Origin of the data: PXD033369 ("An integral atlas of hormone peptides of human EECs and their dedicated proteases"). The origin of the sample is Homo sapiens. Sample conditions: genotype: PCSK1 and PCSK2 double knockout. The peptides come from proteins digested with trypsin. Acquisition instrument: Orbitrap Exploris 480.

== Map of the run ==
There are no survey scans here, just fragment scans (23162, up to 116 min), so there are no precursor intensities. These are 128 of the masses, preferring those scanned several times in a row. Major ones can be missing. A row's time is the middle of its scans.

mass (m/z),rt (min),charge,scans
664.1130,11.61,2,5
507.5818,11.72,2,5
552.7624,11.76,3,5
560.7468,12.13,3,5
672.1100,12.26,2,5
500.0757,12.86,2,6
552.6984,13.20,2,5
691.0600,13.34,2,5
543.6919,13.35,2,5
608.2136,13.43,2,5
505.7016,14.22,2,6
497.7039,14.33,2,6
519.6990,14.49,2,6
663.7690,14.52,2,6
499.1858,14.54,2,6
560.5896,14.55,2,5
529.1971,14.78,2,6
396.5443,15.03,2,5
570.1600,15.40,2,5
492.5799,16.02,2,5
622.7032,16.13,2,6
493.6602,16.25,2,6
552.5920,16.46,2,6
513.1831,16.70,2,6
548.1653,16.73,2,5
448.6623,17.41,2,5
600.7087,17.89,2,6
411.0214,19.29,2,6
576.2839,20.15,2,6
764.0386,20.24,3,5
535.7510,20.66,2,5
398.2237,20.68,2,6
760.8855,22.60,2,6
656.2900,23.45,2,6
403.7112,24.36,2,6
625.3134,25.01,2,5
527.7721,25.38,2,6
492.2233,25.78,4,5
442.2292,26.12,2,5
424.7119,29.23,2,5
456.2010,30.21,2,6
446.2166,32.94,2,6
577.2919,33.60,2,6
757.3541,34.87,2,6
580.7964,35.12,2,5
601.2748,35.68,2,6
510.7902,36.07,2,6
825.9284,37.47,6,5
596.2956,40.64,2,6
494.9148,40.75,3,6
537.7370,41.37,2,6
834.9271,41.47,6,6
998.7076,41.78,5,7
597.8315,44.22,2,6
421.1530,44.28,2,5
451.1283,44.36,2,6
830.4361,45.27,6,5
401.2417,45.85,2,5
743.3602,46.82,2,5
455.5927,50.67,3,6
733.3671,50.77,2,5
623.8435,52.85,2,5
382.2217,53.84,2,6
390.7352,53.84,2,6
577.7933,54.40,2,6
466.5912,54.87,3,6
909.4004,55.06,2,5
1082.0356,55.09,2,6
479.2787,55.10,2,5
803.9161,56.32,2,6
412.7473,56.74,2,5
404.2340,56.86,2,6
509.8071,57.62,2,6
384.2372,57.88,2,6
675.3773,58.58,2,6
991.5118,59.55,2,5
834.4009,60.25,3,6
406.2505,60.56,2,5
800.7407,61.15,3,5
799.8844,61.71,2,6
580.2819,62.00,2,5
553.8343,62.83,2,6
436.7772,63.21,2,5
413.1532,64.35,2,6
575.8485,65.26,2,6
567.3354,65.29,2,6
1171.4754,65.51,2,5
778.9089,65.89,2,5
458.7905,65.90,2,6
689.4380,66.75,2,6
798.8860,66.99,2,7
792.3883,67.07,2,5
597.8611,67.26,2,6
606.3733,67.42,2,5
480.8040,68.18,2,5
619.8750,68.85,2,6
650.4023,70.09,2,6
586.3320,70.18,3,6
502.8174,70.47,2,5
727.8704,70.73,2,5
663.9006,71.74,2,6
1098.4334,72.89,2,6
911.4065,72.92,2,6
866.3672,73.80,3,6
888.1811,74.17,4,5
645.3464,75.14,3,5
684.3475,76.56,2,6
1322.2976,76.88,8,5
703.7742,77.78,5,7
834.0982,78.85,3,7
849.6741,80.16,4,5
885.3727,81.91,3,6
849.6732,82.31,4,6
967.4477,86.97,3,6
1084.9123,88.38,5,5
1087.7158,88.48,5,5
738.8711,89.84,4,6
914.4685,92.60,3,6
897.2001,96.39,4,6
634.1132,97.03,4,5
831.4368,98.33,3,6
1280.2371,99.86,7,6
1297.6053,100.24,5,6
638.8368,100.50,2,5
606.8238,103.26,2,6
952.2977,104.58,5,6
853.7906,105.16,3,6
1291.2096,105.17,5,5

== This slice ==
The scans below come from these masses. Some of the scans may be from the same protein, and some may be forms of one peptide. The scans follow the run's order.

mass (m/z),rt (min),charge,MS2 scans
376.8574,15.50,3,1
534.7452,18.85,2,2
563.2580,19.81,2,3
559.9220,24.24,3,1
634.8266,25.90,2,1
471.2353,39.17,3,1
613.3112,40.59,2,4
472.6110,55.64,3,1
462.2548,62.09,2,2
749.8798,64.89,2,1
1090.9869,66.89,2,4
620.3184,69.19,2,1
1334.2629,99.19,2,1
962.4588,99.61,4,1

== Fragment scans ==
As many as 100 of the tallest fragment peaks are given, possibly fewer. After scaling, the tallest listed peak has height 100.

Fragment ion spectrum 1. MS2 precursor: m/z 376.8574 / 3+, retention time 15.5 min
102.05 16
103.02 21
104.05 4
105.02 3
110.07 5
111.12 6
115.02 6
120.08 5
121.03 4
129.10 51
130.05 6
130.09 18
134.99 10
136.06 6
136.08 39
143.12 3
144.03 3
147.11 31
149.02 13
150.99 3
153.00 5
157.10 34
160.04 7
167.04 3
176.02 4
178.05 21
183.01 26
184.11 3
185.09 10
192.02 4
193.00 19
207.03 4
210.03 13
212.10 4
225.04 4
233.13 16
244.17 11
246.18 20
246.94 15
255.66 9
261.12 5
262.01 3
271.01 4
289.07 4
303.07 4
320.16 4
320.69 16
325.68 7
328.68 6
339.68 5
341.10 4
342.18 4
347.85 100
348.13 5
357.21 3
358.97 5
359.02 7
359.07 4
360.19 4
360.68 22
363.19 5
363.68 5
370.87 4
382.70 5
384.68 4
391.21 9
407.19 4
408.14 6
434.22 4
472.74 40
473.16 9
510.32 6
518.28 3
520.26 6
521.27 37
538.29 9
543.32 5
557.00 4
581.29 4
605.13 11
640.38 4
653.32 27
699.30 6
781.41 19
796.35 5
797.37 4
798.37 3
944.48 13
Best match: SPYKDYEVK
Estimated probability: 0.99
Could also be: none
Marked peaks: immonium E 102.05, y1-18 129.10, y1-17 130.09, immonium Y 136.08, y1 147.11, a2 157.10, b2 185.09, y2 246.18, a3 320.16, y8^3+ 347.85, y3-18 357.21, y6-17^2+ 382.70, y6^2+ 391.21, YKD internal 407.19, y7^2+ 472.74, y8^2+ 521.27, y4 538.29, y5 653.32, y6 781.41, PYKDYE internal 796.35, y7 944.48

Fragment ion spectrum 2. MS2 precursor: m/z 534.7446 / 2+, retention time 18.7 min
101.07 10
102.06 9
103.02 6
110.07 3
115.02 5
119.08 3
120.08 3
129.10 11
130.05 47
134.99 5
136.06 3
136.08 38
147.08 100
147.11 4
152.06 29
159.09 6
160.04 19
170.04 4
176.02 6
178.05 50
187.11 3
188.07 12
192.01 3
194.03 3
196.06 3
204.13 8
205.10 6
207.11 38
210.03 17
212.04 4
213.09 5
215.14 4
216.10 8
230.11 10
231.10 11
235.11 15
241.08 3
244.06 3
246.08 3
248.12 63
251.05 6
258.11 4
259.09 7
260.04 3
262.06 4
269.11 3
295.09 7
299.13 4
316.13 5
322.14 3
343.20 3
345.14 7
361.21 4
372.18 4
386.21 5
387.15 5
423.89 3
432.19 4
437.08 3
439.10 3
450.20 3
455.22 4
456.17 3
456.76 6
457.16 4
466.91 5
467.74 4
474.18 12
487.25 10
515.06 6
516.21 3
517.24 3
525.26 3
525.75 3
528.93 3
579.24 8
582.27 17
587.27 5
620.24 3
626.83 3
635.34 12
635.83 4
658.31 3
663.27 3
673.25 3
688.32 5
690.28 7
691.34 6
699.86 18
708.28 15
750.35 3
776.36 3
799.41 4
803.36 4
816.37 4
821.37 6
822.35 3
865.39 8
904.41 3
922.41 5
Best match: AYSQEEITQ
Estimated probability: 0.99
Could also be: none
Marked peaks: immonium Q 101.07, immonium E 102.06, y1-17 130.05, immonium Y 136.08, y1 147.08, a2 207.11, IT internal 215.14, SQ internal 216.10, y2-18 230.11, y2-17 231.10, b2 235.11, EE-18 internal 241.08, y2 248.12, QE internal 258.11, EE internal 259.09, b3 322.14, y3-18 343.20, SQE internal 345.14, y3 361.21, EEI internal 372.18, QEE internal 387.15, b4-18 432.19, b4 450.20, SQEE internal 474.18, b5 579.24, b6-18 690.28, b6 708.28, b7-18 803.36, y7-18 816.37, b7 821.37, b8-18 904.41, b8 922.41

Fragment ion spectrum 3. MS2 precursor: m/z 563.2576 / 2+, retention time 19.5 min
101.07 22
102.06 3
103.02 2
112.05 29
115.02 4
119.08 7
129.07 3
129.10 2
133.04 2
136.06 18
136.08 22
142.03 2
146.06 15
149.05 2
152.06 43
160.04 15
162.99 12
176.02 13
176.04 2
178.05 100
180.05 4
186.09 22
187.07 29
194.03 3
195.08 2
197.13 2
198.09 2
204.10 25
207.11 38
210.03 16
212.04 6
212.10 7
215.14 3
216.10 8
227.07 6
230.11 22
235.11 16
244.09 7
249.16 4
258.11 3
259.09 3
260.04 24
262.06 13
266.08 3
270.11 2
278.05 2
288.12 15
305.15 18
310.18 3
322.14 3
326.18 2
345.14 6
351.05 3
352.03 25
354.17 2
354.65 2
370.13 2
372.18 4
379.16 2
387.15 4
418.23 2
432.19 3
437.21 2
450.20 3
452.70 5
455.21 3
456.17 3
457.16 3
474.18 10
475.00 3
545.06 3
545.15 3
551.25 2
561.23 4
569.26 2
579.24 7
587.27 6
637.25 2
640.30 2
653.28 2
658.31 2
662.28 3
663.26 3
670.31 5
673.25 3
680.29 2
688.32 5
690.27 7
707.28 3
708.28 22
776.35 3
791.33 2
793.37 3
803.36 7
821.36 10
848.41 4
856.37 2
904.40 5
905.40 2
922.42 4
Against scan 2, the neutral mass is about 57.03 Da heavier. Recurring here: that scan's b2, b3, b4, b5, b6, b7 and b8. Moved by the same mass: that scan's y1 to 204.10 (y2 here), y2 to 305.15 (y3 here), y3 to 418.23 (y4 here).
Best match: AYSQEEITQG
Estimated probability: 0.99
Could also be: none
Marked peaks: immonium Q 101.07, immonium E 102.06, immonium Y 136.08, y2-18 186.09, y2-17 187.07, y2 204.10, a2 207.11, b2 235.11, y3-17 288.12, y3 305.15, b3 322.14, SQE internal 345.14, EEI-18 internal 354.17, EEI internal 372.18, YSQ internal 379.16, QEE internal 387.15, y4 418.23, b4-18 432.19, b4 450.20, SQEE internal 474.18, a5 551.25, b5-18 561.23, b5 579.24, y6-18 658.31, a6 680.29, b6-18 690.27, b6 708.28, a7 793.37, b7-18 803.36, b7 821.36, b8-18 904.40, b8-17 905.40, b8 922.42

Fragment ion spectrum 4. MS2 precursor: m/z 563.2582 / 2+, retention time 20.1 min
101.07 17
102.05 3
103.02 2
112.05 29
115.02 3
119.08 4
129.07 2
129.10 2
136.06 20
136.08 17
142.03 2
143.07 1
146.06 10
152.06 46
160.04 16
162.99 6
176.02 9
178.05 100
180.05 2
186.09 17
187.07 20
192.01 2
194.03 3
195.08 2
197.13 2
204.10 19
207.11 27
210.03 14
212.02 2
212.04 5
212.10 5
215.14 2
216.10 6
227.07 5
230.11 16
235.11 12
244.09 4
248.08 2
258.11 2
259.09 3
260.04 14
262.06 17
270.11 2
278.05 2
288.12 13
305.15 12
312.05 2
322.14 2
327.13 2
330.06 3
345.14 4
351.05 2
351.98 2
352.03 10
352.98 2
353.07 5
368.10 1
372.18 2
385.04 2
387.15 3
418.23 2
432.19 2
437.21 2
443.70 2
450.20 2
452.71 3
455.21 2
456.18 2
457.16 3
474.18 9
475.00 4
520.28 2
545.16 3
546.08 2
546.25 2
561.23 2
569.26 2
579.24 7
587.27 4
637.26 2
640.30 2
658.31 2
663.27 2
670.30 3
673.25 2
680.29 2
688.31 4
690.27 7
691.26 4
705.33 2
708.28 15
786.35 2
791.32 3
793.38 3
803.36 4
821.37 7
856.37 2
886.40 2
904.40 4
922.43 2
Same precursor as scan 3. Recurring here: scan 3's b4, b5, b6, b7, b8, y2, y3 and y4.
Best match: AYSQEEITQG
Estimated probability: 0.99
Could also be: none
Marked peaks: immonium Q 101.07, immonium E 102.05, immonium Y 136.08, y2-18 186.09, y2-17 187.07, y2 204.10, a2 207.11, b2 235.11, y3-17 288.12, y3 305.15, b3 322.14, SQE-18 internal 327.13, SQE internal 345.14, EEI internal 372.18, QEE internal 387.15, y4 418.23, b4-18 432.19, b4 450.20, SQEE internal 474.18, b5-18 561.23, b5 579.24, y6-18 658.31, a6 680.29, b6-18 690.27, b6-17 691.26, b6 708.28, y7-18 786.35, b7-18 803.36, b7 821.37, b8-18 904.40, b8 922.43

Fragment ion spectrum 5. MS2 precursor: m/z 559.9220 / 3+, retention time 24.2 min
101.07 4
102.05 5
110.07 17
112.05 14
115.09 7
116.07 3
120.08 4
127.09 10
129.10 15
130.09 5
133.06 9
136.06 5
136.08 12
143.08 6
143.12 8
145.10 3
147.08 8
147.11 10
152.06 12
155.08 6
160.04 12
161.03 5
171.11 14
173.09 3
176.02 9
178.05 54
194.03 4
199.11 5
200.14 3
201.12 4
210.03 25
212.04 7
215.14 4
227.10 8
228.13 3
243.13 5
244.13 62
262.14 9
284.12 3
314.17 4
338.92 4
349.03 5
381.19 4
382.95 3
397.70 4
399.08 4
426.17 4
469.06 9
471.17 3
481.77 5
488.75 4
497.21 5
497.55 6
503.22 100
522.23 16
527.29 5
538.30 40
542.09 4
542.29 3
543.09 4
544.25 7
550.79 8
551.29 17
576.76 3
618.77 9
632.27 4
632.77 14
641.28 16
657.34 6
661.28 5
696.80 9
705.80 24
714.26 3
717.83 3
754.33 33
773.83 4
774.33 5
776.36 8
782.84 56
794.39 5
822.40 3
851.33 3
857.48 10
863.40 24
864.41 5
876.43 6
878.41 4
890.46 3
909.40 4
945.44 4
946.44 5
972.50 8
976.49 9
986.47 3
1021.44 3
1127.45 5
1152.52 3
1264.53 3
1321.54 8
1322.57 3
Best match: LGPEEDQDHIYHPQ
Estimated probability: 0.99
Could also be: none
Marked peaks: immonium Q 101.07, immonium E 102.05, immonium H 110.07, immonium Y 136.08, a2 143.12, y1 147.08, b2 171.11, y2-17 227.10, y2 244.13, GPE internal 284.12, y3 381.19, y6^2+ 397.70, PEED internal 471.17, y12^3+ 503.22, y13^3+ 522.23, y4 544.25, y9^2+ 576.76, y10-18^2+ 632.27, y10-17^2+ 632.77, b6 641.28, y5 657.34, y11-18^2+ 696.80, y11^2+ 705.80, PEEDQD internal 714.26, b12^2+ 717.83, y12^2+ 754.33, y13-18^2+ 773.83, y13-17^2+ 774.33, y13^2+ 782.84, y6 794.39, y9 1152.52, y10-17 1264.53

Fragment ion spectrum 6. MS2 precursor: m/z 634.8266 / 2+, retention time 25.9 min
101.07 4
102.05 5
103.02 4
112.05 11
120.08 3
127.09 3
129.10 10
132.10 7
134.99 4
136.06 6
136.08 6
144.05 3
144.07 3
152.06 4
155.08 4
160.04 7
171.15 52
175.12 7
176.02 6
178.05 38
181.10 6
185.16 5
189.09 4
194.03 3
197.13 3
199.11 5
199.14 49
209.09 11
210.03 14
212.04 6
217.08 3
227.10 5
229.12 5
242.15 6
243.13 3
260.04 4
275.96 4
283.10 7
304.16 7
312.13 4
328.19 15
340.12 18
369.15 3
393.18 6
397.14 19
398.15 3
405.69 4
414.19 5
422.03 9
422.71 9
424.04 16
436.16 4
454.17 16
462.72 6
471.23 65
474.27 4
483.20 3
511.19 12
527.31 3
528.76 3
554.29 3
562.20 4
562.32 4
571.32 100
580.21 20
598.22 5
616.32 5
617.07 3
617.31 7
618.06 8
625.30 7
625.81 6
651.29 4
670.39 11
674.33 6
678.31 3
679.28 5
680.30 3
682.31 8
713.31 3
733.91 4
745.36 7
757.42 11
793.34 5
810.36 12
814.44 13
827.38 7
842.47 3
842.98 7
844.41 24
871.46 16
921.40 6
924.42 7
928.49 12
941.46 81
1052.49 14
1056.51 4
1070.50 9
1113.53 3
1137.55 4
Best match: VVEPPEKDDQL
Estimated probability: 0.50
Could also be: none
Marked peaks: immonium Q 101.07, immonium E 102.05, y1 132.10, a2 171.15, b2 199.14, y2-18 242.15, y2-17 243.13, b3 328.19, y7-17^2+ 414.19, y7^2+ 422.71, y8-17^2+ 462.72, y8^2+ 471.23, parent-18^2+ 625.81, PPEKDD internal 682.31, PEKDDQ internal 713.31, y7-17 827.38, y7 844.41, y8-17 924.42, y8 941.46, y9-18 1052.49, y9 1070.50, b10 1137.55

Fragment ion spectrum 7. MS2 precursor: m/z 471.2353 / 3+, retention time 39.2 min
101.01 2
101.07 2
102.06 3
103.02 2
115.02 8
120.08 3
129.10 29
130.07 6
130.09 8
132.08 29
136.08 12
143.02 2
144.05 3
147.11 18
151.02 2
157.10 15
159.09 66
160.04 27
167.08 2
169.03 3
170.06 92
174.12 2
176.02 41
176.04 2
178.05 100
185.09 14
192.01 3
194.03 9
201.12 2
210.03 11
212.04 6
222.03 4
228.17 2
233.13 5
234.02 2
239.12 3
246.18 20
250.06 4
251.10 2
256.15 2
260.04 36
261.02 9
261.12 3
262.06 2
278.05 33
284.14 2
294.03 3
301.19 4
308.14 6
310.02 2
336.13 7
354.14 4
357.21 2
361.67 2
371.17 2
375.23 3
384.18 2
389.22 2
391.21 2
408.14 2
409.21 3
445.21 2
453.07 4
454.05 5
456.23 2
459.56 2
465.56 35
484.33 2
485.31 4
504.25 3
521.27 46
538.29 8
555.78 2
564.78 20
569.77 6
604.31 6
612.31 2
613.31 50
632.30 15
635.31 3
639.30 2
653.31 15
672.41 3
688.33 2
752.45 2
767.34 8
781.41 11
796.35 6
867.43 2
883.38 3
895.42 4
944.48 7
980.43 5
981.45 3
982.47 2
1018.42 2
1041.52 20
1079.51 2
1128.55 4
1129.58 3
Relative to scan 1, this peptide measures about 283.13 Da heavier. The peaks in common include that scan's y1, y2, y4, y5, y6, y6^2+, y7 and y8^2+.
Best match: WPSPYKDYEVK
Estimated probability: 0.99
Could also be: none
Marked peaks: immonium E 102.06, y1-18 129.10, y1-17 130.09, immonium Y 136.08, y1 147.11, immonium W 159.09, y2-18 228.17, y2 246.18, a2 256.15, b2 284.14, y3-18 357.21, b3 371.17, y3 375.23, PYK internal 389.22, y6^2+ 391.21, DYE internal 408.14, y10^3+ 409.21, PSPY internal 445.21, parent-17^3+ 465.56, PYKD internal 504.25, y8^2+ 521.27, y4 538.29, y9-18^2+ 555.78, y9^2+ 564.78, y10-18^2+ 604.31, y10^2+ 613.31, y5-18 635.31, y5 653.31, PSPYKD internal 688.33, y6 781.41, PYKDYE internal 796.35, y7 944.48, y8 1041.52, y9 1128.55

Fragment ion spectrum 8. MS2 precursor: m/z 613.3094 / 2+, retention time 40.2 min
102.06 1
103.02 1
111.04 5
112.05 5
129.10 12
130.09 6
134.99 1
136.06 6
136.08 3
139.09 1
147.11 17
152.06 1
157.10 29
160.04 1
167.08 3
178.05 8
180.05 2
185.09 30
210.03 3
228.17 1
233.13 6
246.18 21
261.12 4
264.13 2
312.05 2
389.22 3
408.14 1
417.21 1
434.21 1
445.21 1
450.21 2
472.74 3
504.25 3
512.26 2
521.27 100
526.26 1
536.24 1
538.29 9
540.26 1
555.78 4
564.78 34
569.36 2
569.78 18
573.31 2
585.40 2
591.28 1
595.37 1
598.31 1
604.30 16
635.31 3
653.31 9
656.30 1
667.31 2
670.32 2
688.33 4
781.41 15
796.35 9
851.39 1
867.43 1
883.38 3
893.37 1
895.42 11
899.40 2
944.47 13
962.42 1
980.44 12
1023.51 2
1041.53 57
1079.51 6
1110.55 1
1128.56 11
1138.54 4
Against scan 1, this peptide measures about 97.05 Da heavier. Shared peaks include that scan's y1, y2, y4, y5, y6, y7, y7^2+ and y8^2+.
Best match: PSPYKDYEVK
Estimated probability: 0.99
Could also be: none
Marked peaks: immonium E 102.06, y1-18 129.10, y1-17 130.09, immonium Y 136.08, y1 147.11, a2 157.10, b2-18 167.08, b2 185.09, y2-18 228.17, PY-28 internal 233.13, y2 246.18, PY internal 261.12, b3-18 264.13, PYK internal 389.22, DYE internal 408.14, a4 417.21, b4 445.21, y7^2+ 472.74, PYKD internal 504.25, y8-18^2+ 512.26, y8^2+ 521.27, KDYE internal 536.24, y4 538.29, b9^2+ 540.26, y9-18^2+ 555.78, y9^2+ 564.78, b5 573.31, parent-18^2+ 604.30, y5-18 635.31, y5 653.31, PYKDY internal 667.31, b6-18 670.32, b6 688.33, y6 781.41, PYKDYE internal 796.35, b7 851.39, y7 944.47, b8-18 962.42, b8 980.44, y8-18 1023.51, y8 1041.53, b9 1079.51, y9-18 1110.55, y9 1128.56

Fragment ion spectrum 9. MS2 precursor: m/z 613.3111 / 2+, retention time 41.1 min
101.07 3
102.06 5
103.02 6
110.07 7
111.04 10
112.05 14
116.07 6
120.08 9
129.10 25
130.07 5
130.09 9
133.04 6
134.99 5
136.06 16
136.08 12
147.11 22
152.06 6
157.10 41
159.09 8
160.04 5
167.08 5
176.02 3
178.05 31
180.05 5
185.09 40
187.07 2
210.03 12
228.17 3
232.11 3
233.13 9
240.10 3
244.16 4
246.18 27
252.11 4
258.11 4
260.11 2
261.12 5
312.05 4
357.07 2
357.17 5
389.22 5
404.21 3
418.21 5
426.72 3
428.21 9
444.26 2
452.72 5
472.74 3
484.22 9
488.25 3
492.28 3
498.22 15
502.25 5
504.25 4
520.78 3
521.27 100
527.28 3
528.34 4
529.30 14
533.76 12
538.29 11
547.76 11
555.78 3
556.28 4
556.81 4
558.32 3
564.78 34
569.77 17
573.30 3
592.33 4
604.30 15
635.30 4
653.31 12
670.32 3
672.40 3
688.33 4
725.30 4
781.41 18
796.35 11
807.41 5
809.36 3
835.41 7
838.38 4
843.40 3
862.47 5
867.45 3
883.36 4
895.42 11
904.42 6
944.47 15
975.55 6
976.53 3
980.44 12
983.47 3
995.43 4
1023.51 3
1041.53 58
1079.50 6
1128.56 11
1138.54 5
The same precursor as scan 8. The peaks in common include scan 8's y5, y6, y7, y7^2+, y8, y8^2+, y9 and y9^2+.
Best match: PSPYKDYEVK
Estimated probability: 0.99
Could also be: none
Marked peaks: immonium E 102.06, y1-18 129.10, y1-17 130.09, immonium Y 136.08, y1 147.11, a2 157.10, b2-18 167.08, b2 185.09, y2-18 228.17, y2 246.18, PY internal 261.12, PYK internal 389.22, y7^2+ 472.74, PYKD internal 504.25, y8^2+ 521.27, y4 538.29, y9-18^2+ 555.78, y9-18^2+ 13C 556.28, y9^2+ 564.78, parent-18^2+ 604.30, y5-18 635.30, y5 653.31, b6-18 670.32, b6 688.33, y6 781.41, PYKDYE internal 796.35, y7 944.47, b8 980.44, y8-18 1023.51, y8 1041.53, b9 1079.50, y9 1128.56

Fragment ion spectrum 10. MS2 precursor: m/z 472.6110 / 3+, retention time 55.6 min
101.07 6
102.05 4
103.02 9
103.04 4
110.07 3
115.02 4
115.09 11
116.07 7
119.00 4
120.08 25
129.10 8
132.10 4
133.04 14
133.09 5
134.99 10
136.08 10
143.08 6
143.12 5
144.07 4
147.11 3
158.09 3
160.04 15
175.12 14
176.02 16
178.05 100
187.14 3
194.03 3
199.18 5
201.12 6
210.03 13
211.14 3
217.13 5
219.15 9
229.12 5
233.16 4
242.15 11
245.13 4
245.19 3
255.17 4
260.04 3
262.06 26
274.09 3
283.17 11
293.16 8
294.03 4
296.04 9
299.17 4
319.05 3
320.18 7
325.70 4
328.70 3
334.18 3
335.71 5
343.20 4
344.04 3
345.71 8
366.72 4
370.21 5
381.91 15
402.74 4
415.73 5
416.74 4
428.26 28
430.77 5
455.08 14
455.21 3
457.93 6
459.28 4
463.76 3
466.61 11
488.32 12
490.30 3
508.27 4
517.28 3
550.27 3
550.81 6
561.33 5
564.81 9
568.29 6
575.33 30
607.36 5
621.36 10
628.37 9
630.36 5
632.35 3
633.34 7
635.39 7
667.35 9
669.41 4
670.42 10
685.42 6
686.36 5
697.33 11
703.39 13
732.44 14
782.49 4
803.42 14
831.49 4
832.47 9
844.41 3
Best match: [Acetyl]-TERRVPFSLLR
Estimated probability: 0.99
Could also be: none
Marked peaks: immonium E 102.05, a1 116.07, immonium F 120.08, b1 144.07, y1-17 158.09, y1 175.12, b4^2+ 293.16, b5-17^2+ 334.18, y6^2+ 366.72, y9^3+ 381.91, parent-18^3+ 466.61, y4 488.32, b8^2+ 508.27, b9^2+ 564.81, b4-17 568.29, b10^2+ 621.36, y10-17^2+ 628.37, y5 635.39, b5-17 667.35, y6 732.44

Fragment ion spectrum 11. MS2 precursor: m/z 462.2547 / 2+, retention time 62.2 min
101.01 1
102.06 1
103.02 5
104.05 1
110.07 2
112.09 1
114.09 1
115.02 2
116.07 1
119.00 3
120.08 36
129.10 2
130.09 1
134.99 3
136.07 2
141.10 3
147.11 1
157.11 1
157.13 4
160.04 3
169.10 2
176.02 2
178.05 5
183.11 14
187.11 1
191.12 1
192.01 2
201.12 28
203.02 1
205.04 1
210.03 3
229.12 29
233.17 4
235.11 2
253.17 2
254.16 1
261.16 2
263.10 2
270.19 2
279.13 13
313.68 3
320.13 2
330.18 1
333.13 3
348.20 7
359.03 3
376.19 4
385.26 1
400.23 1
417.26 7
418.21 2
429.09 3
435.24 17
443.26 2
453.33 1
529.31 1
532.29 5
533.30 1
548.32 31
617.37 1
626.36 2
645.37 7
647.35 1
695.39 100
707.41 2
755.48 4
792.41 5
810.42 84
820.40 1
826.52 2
Best match: no reliable match

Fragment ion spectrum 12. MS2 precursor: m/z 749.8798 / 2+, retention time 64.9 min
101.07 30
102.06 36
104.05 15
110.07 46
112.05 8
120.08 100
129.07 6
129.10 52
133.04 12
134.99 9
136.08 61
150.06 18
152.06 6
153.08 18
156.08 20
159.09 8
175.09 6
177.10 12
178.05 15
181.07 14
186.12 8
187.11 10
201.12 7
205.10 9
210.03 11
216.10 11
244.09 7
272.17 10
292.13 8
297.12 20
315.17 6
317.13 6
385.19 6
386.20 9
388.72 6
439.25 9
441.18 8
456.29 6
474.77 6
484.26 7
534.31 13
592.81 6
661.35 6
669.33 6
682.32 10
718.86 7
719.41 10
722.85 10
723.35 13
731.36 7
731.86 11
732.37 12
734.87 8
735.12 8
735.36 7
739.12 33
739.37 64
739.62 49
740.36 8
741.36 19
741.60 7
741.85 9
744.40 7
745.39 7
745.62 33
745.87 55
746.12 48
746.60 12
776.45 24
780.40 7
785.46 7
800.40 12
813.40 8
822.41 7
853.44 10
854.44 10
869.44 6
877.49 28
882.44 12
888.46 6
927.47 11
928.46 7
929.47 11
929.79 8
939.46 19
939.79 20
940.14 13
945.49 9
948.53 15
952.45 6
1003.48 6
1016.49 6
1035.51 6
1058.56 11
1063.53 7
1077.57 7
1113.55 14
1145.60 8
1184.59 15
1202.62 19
Best match: VSQAGKTLC[Carbamidomethyl]LSGFM
Estimated probability: 0.90
Could also be: none
Marked peaks: immonium Q 101.07, immonium M 104.05, immonium F 120.08, immonium C(cam) 133.04, y1 150.06, b2 187.11, SGF internal 292.13, y2 297.12, b3 315.17, b4 386.20, y4 441.18, b12-18^2+ 592.81, parent-17^2+ 741.36, b8 785.46, b9-18 927.47, b9-17 928.46, b9 945.49, b10 1058.56, y10 1113.55, b11 1145.60, y11 1184.59, b12 1202.62

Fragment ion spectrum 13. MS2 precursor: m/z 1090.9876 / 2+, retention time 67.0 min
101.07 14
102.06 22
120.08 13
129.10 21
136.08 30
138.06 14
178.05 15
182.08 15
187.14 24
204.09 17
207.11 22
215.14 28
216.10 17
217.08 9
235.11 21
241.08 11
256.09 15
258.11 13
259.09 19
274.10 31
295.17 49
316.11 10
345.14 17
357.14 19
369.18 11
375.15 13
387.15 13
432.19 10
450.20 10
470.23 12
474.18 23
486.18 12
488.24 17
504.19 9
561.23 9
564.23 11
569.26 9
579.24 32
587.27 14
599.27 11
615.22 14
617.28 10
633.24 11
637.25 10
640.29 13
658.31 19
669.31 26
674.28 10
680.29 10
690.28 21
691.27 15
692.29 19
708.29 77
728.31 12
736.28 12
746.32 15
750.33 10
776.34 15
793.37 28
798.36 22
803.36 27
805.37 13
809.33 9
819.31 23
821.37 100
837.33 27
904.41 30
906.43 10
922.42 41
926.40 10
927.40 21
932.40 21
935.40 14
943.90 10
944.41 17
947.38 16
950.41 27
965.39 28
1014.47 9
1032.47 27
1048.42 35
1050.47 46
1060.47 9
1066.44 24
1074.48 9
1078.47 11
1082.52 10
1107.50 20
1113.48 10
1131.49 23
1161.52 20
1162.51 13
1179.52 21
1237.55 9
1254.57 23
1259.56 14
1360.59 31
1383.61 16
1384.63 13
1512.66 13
Against scan 4, this peptide measures about 1055.46 Da heavier. Shared peaks include scan 4's b2, b4, b5, b6, b7 and b8. Shifted by that mass: that scan's y2 to 1259.56 (y11 here), y3 to 1360.59 (y12 here).
Best match: AYSQEEITQGFEETGDTLY
Estimated probability: 0.99
Could also be: none
Marked peaks: immonium Q 101.07, immonium E 102.06, immonium F 120.08, immonium Y 136.08, y1 182.08, IT-28 internal 187.14, a2 207.11, IT internal 215.14, SQ internal 216.10, DT internal 217.08, b2 235.11, EE-18 internal 241.08, TGD-18 internal 256.09, QE internal 258.11, EE internal 259.09, TGD internal 274.10, y2 295.17, SQE internal 345.14, TGDT internal 375.15, QEE internal 387.15, b4-18 432.19, b4 450.20, SQEE internal 474.18, b5-18 561.23, b5 579.24, y6 669.31, a6 680.29, b6-18 690.28, b6 708.29, y7 798.36, b7-18 803.36, b7 821.37, b8-18 904.41, b8 922.42, y8 927.40, b9-18 1032.47, b9 1050.47, b10 1107.50, y10-18 1113.48, y10 1131.49, b11 1254.57, y11 1259.56, y12 1360.59, b12 1383.61, b13 1512.66

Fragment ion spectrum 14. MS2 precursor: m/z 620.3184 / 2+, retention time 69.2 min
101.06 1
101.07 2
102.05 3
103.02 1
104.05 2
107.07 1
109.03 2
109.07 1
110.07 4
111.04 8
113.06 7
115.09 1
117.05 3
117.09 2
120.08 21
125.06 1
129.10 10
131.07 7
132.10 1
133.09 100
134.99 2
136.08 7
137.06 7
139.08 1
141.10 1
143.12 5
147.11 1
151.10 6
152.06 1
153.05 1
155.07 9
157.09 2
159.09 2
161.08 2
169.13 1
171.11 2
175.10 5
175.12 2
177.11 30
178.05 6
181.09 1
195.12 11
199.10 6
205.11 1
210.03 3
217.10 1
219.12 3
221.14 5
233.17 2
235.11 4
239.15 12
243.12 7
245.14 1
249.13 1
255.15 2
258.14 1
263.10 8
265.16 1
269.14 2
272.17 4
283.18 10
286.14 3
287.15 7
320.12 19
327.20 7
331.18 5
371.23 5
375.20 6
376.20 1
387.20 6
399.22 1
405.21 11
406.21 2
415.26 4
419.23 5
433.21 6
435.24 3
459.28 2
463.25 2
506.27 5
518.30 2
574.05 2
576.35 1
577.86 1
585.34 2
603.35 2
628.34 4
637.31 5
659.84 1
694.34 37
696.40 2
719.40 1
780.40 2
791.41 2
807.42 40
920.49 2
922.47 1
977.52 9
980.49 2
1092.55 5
Best match: FDGILGMAYPR
Estimated probability: 0.99
Could also be: none
Marked peaks: immonium M 104.05, immonium F 120.08, immonium Y 136.08, y1 175.12, a2 235.11, y2-17 255.15, b2 263.10, y2 272.17, DGI internal 286.14, b3 320.12, DGIL internal 399.22, a4 405.21, b4 433.21, y3 435.24, y4 506.27, y5 637.31, y6 694.34, y7 807.42, y9 977.52, y10 1092.55

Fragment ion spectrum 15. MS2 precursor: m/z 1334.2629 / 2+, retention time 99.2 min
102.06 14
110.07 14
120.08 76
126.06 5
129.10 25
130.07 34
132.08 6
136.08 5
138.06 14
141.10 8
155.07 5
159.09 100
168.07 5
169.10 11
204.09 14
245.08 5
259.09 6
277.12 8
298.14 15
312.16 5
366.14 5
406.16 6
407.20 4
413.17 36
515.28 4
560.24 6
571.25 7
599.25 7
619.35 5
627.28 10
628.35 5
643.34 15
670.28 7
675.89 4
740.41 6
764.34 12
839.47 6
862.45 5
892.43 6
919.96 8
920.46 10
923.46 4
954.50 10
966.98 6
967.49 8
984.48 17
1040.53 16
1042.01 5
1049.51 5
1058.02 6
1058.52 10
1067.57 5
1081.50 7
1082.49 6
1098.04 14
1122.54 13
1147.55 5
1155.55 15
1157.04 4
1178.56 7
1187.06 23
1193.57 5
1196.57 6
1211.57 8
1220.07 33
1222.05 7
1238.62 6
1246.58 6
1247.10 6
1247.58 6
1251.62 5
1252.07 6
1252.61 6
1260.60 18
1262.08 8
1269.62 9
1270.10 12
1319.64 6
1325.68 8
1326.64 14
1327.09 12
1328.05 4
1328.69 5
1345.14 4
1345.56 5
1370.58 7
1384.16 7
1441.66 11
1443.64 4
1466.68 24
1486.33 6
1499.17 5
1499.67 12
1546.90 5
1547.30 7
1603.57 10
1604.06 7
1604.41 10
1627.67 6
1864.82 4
Best match: not identified

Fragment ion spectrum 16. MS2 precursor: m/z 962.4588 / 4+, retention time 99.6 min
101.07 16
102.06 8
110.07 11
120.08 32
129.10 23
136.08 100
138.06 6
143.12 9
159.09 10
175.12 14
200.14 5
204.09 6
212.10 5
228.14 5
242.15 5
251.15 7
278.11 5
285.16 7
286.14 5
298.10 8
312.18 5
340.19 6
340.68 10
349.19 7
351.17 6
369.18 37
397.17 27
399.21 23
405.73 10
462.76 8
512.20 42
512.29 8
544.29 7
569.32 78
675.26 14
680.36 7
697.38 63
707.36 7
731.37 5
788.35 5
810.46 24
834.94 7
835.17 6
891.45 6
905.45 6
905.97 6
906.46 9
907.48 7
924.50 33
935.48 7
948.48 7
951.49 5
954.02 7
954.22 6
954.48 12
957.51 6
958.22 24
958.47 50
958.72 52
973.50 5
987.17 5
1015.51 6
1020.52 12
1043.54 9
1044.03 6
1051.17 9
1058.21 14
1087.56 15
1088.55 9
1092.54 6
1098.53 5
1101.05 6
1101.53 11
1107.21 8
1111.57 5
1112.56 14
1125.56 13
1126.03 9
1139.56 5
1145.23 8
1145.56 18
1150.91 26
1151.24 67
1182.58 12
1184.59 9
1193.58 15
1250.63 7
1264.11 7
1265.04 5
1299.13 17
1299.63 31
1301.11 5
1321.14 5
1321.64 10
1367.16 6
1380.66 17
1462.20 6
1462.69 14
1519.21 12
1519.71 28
Best match: [Gln->pyro-Glu]-QDAVDYLTWTFLYRRMTQNPNYYNLQGISHR
Estimated probability: 0.99
Could also be: none
Marked peaks: immonium Q 101.07, immonium H 110.07, immonium F 120.08, immonium Y 136.08, immonium W 159.09, y1 175.12, NL-28 internal 200.14, NP internal 212.10, NL internal 228.14, LQ internal 242.15, NY internal 278.11, y5^2+ 285.16, DAV internal 286.14, b3 298.10, y2 312.18, y6-18^2+ 340.19, y6-17^2+ 340.68, y6^2+ 349.19, a4 369.18, b4 397.17, y3 399.21, y7^2+ 405.73, y8^2+ 462.76, b5 512.20, y4 512.29, y9^2+ 544.29, y5 569.32, b6 675.26, y6-17 680.36, y6 697.38, y12^2+ 731.37, b7 788.35, y7 810.46, y8-17 907.48, y8 924.50, parent-17^4+ 958.22, parent-17^4+ 13C 958.47, parent-17^4+ 13C2 958.72, y24^3+ 1020.52, y25^3+ 1058.21, y9 1087.56, y26^3+ 1112.56, y27^3+ 1150.91, y27^3+ 13C 1151.24, b19^2+ 1193.58, y10 1250.63, b21^2+ 1299.13, b21^2+ 13C 1299.63, b22^2+ 1380.66, b23^2+ 1462.20, b23^2+ 13C 1462.69, b24^2+ 1519.21, b24^2+ 13C 1519.71

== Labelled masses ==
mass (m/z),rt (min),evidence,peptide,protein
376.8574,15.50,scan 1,SPYKDYEVK,GPRC5A
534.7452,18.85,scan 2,AYSQEEITQ,GPRC5A
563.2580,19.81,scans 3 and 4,AYSQEEITQG,GPRC5A
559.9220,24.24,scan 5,LGPEEDQDHIYHPQ,PRAP1
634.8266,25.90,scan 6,VVEPPEKDDQL (uncertain),"PRAP1, if the peptide is right"
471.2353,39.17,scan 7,WPSPYKDYEVK,GPRC5A
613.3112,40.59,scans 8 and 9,PSPYKDYEVK,GPRC5A
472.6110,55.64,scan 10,[Acetyl]-TERRVPFSLLR,HSPB1
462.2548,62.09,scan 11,unknown,-
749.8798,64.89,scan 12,VSQAGKTLC[Carbamidomethyl]LSGFM,CTSD
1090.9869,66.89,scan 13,AYSQEEITQGFEETGDTLY,GPRC5A
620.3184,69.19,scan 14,FDGILGMAYPR,CTSD
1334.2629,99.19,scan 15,unknown,-
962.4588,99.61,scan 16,[Gln->pyro-Glu]-QDAVDYLTWTFLYRRMTQNPNYYNLQGISHR,SNRNP200

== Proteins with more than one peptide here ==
- Scans 1, 2, 3, 4, 7, 8, 9 and 13: 6 peptides of Retinoic acid-induced protein 3 (GPRC5A, Q8NFJ5). These scans cover residues 299-317 and 343-353 of its 357 residues.
- Scans 12 and 14: 2 peptides of Cathepsin D (CTSD, P07339). These scans cover residues 195-205 and 358-371 of its 412 residues.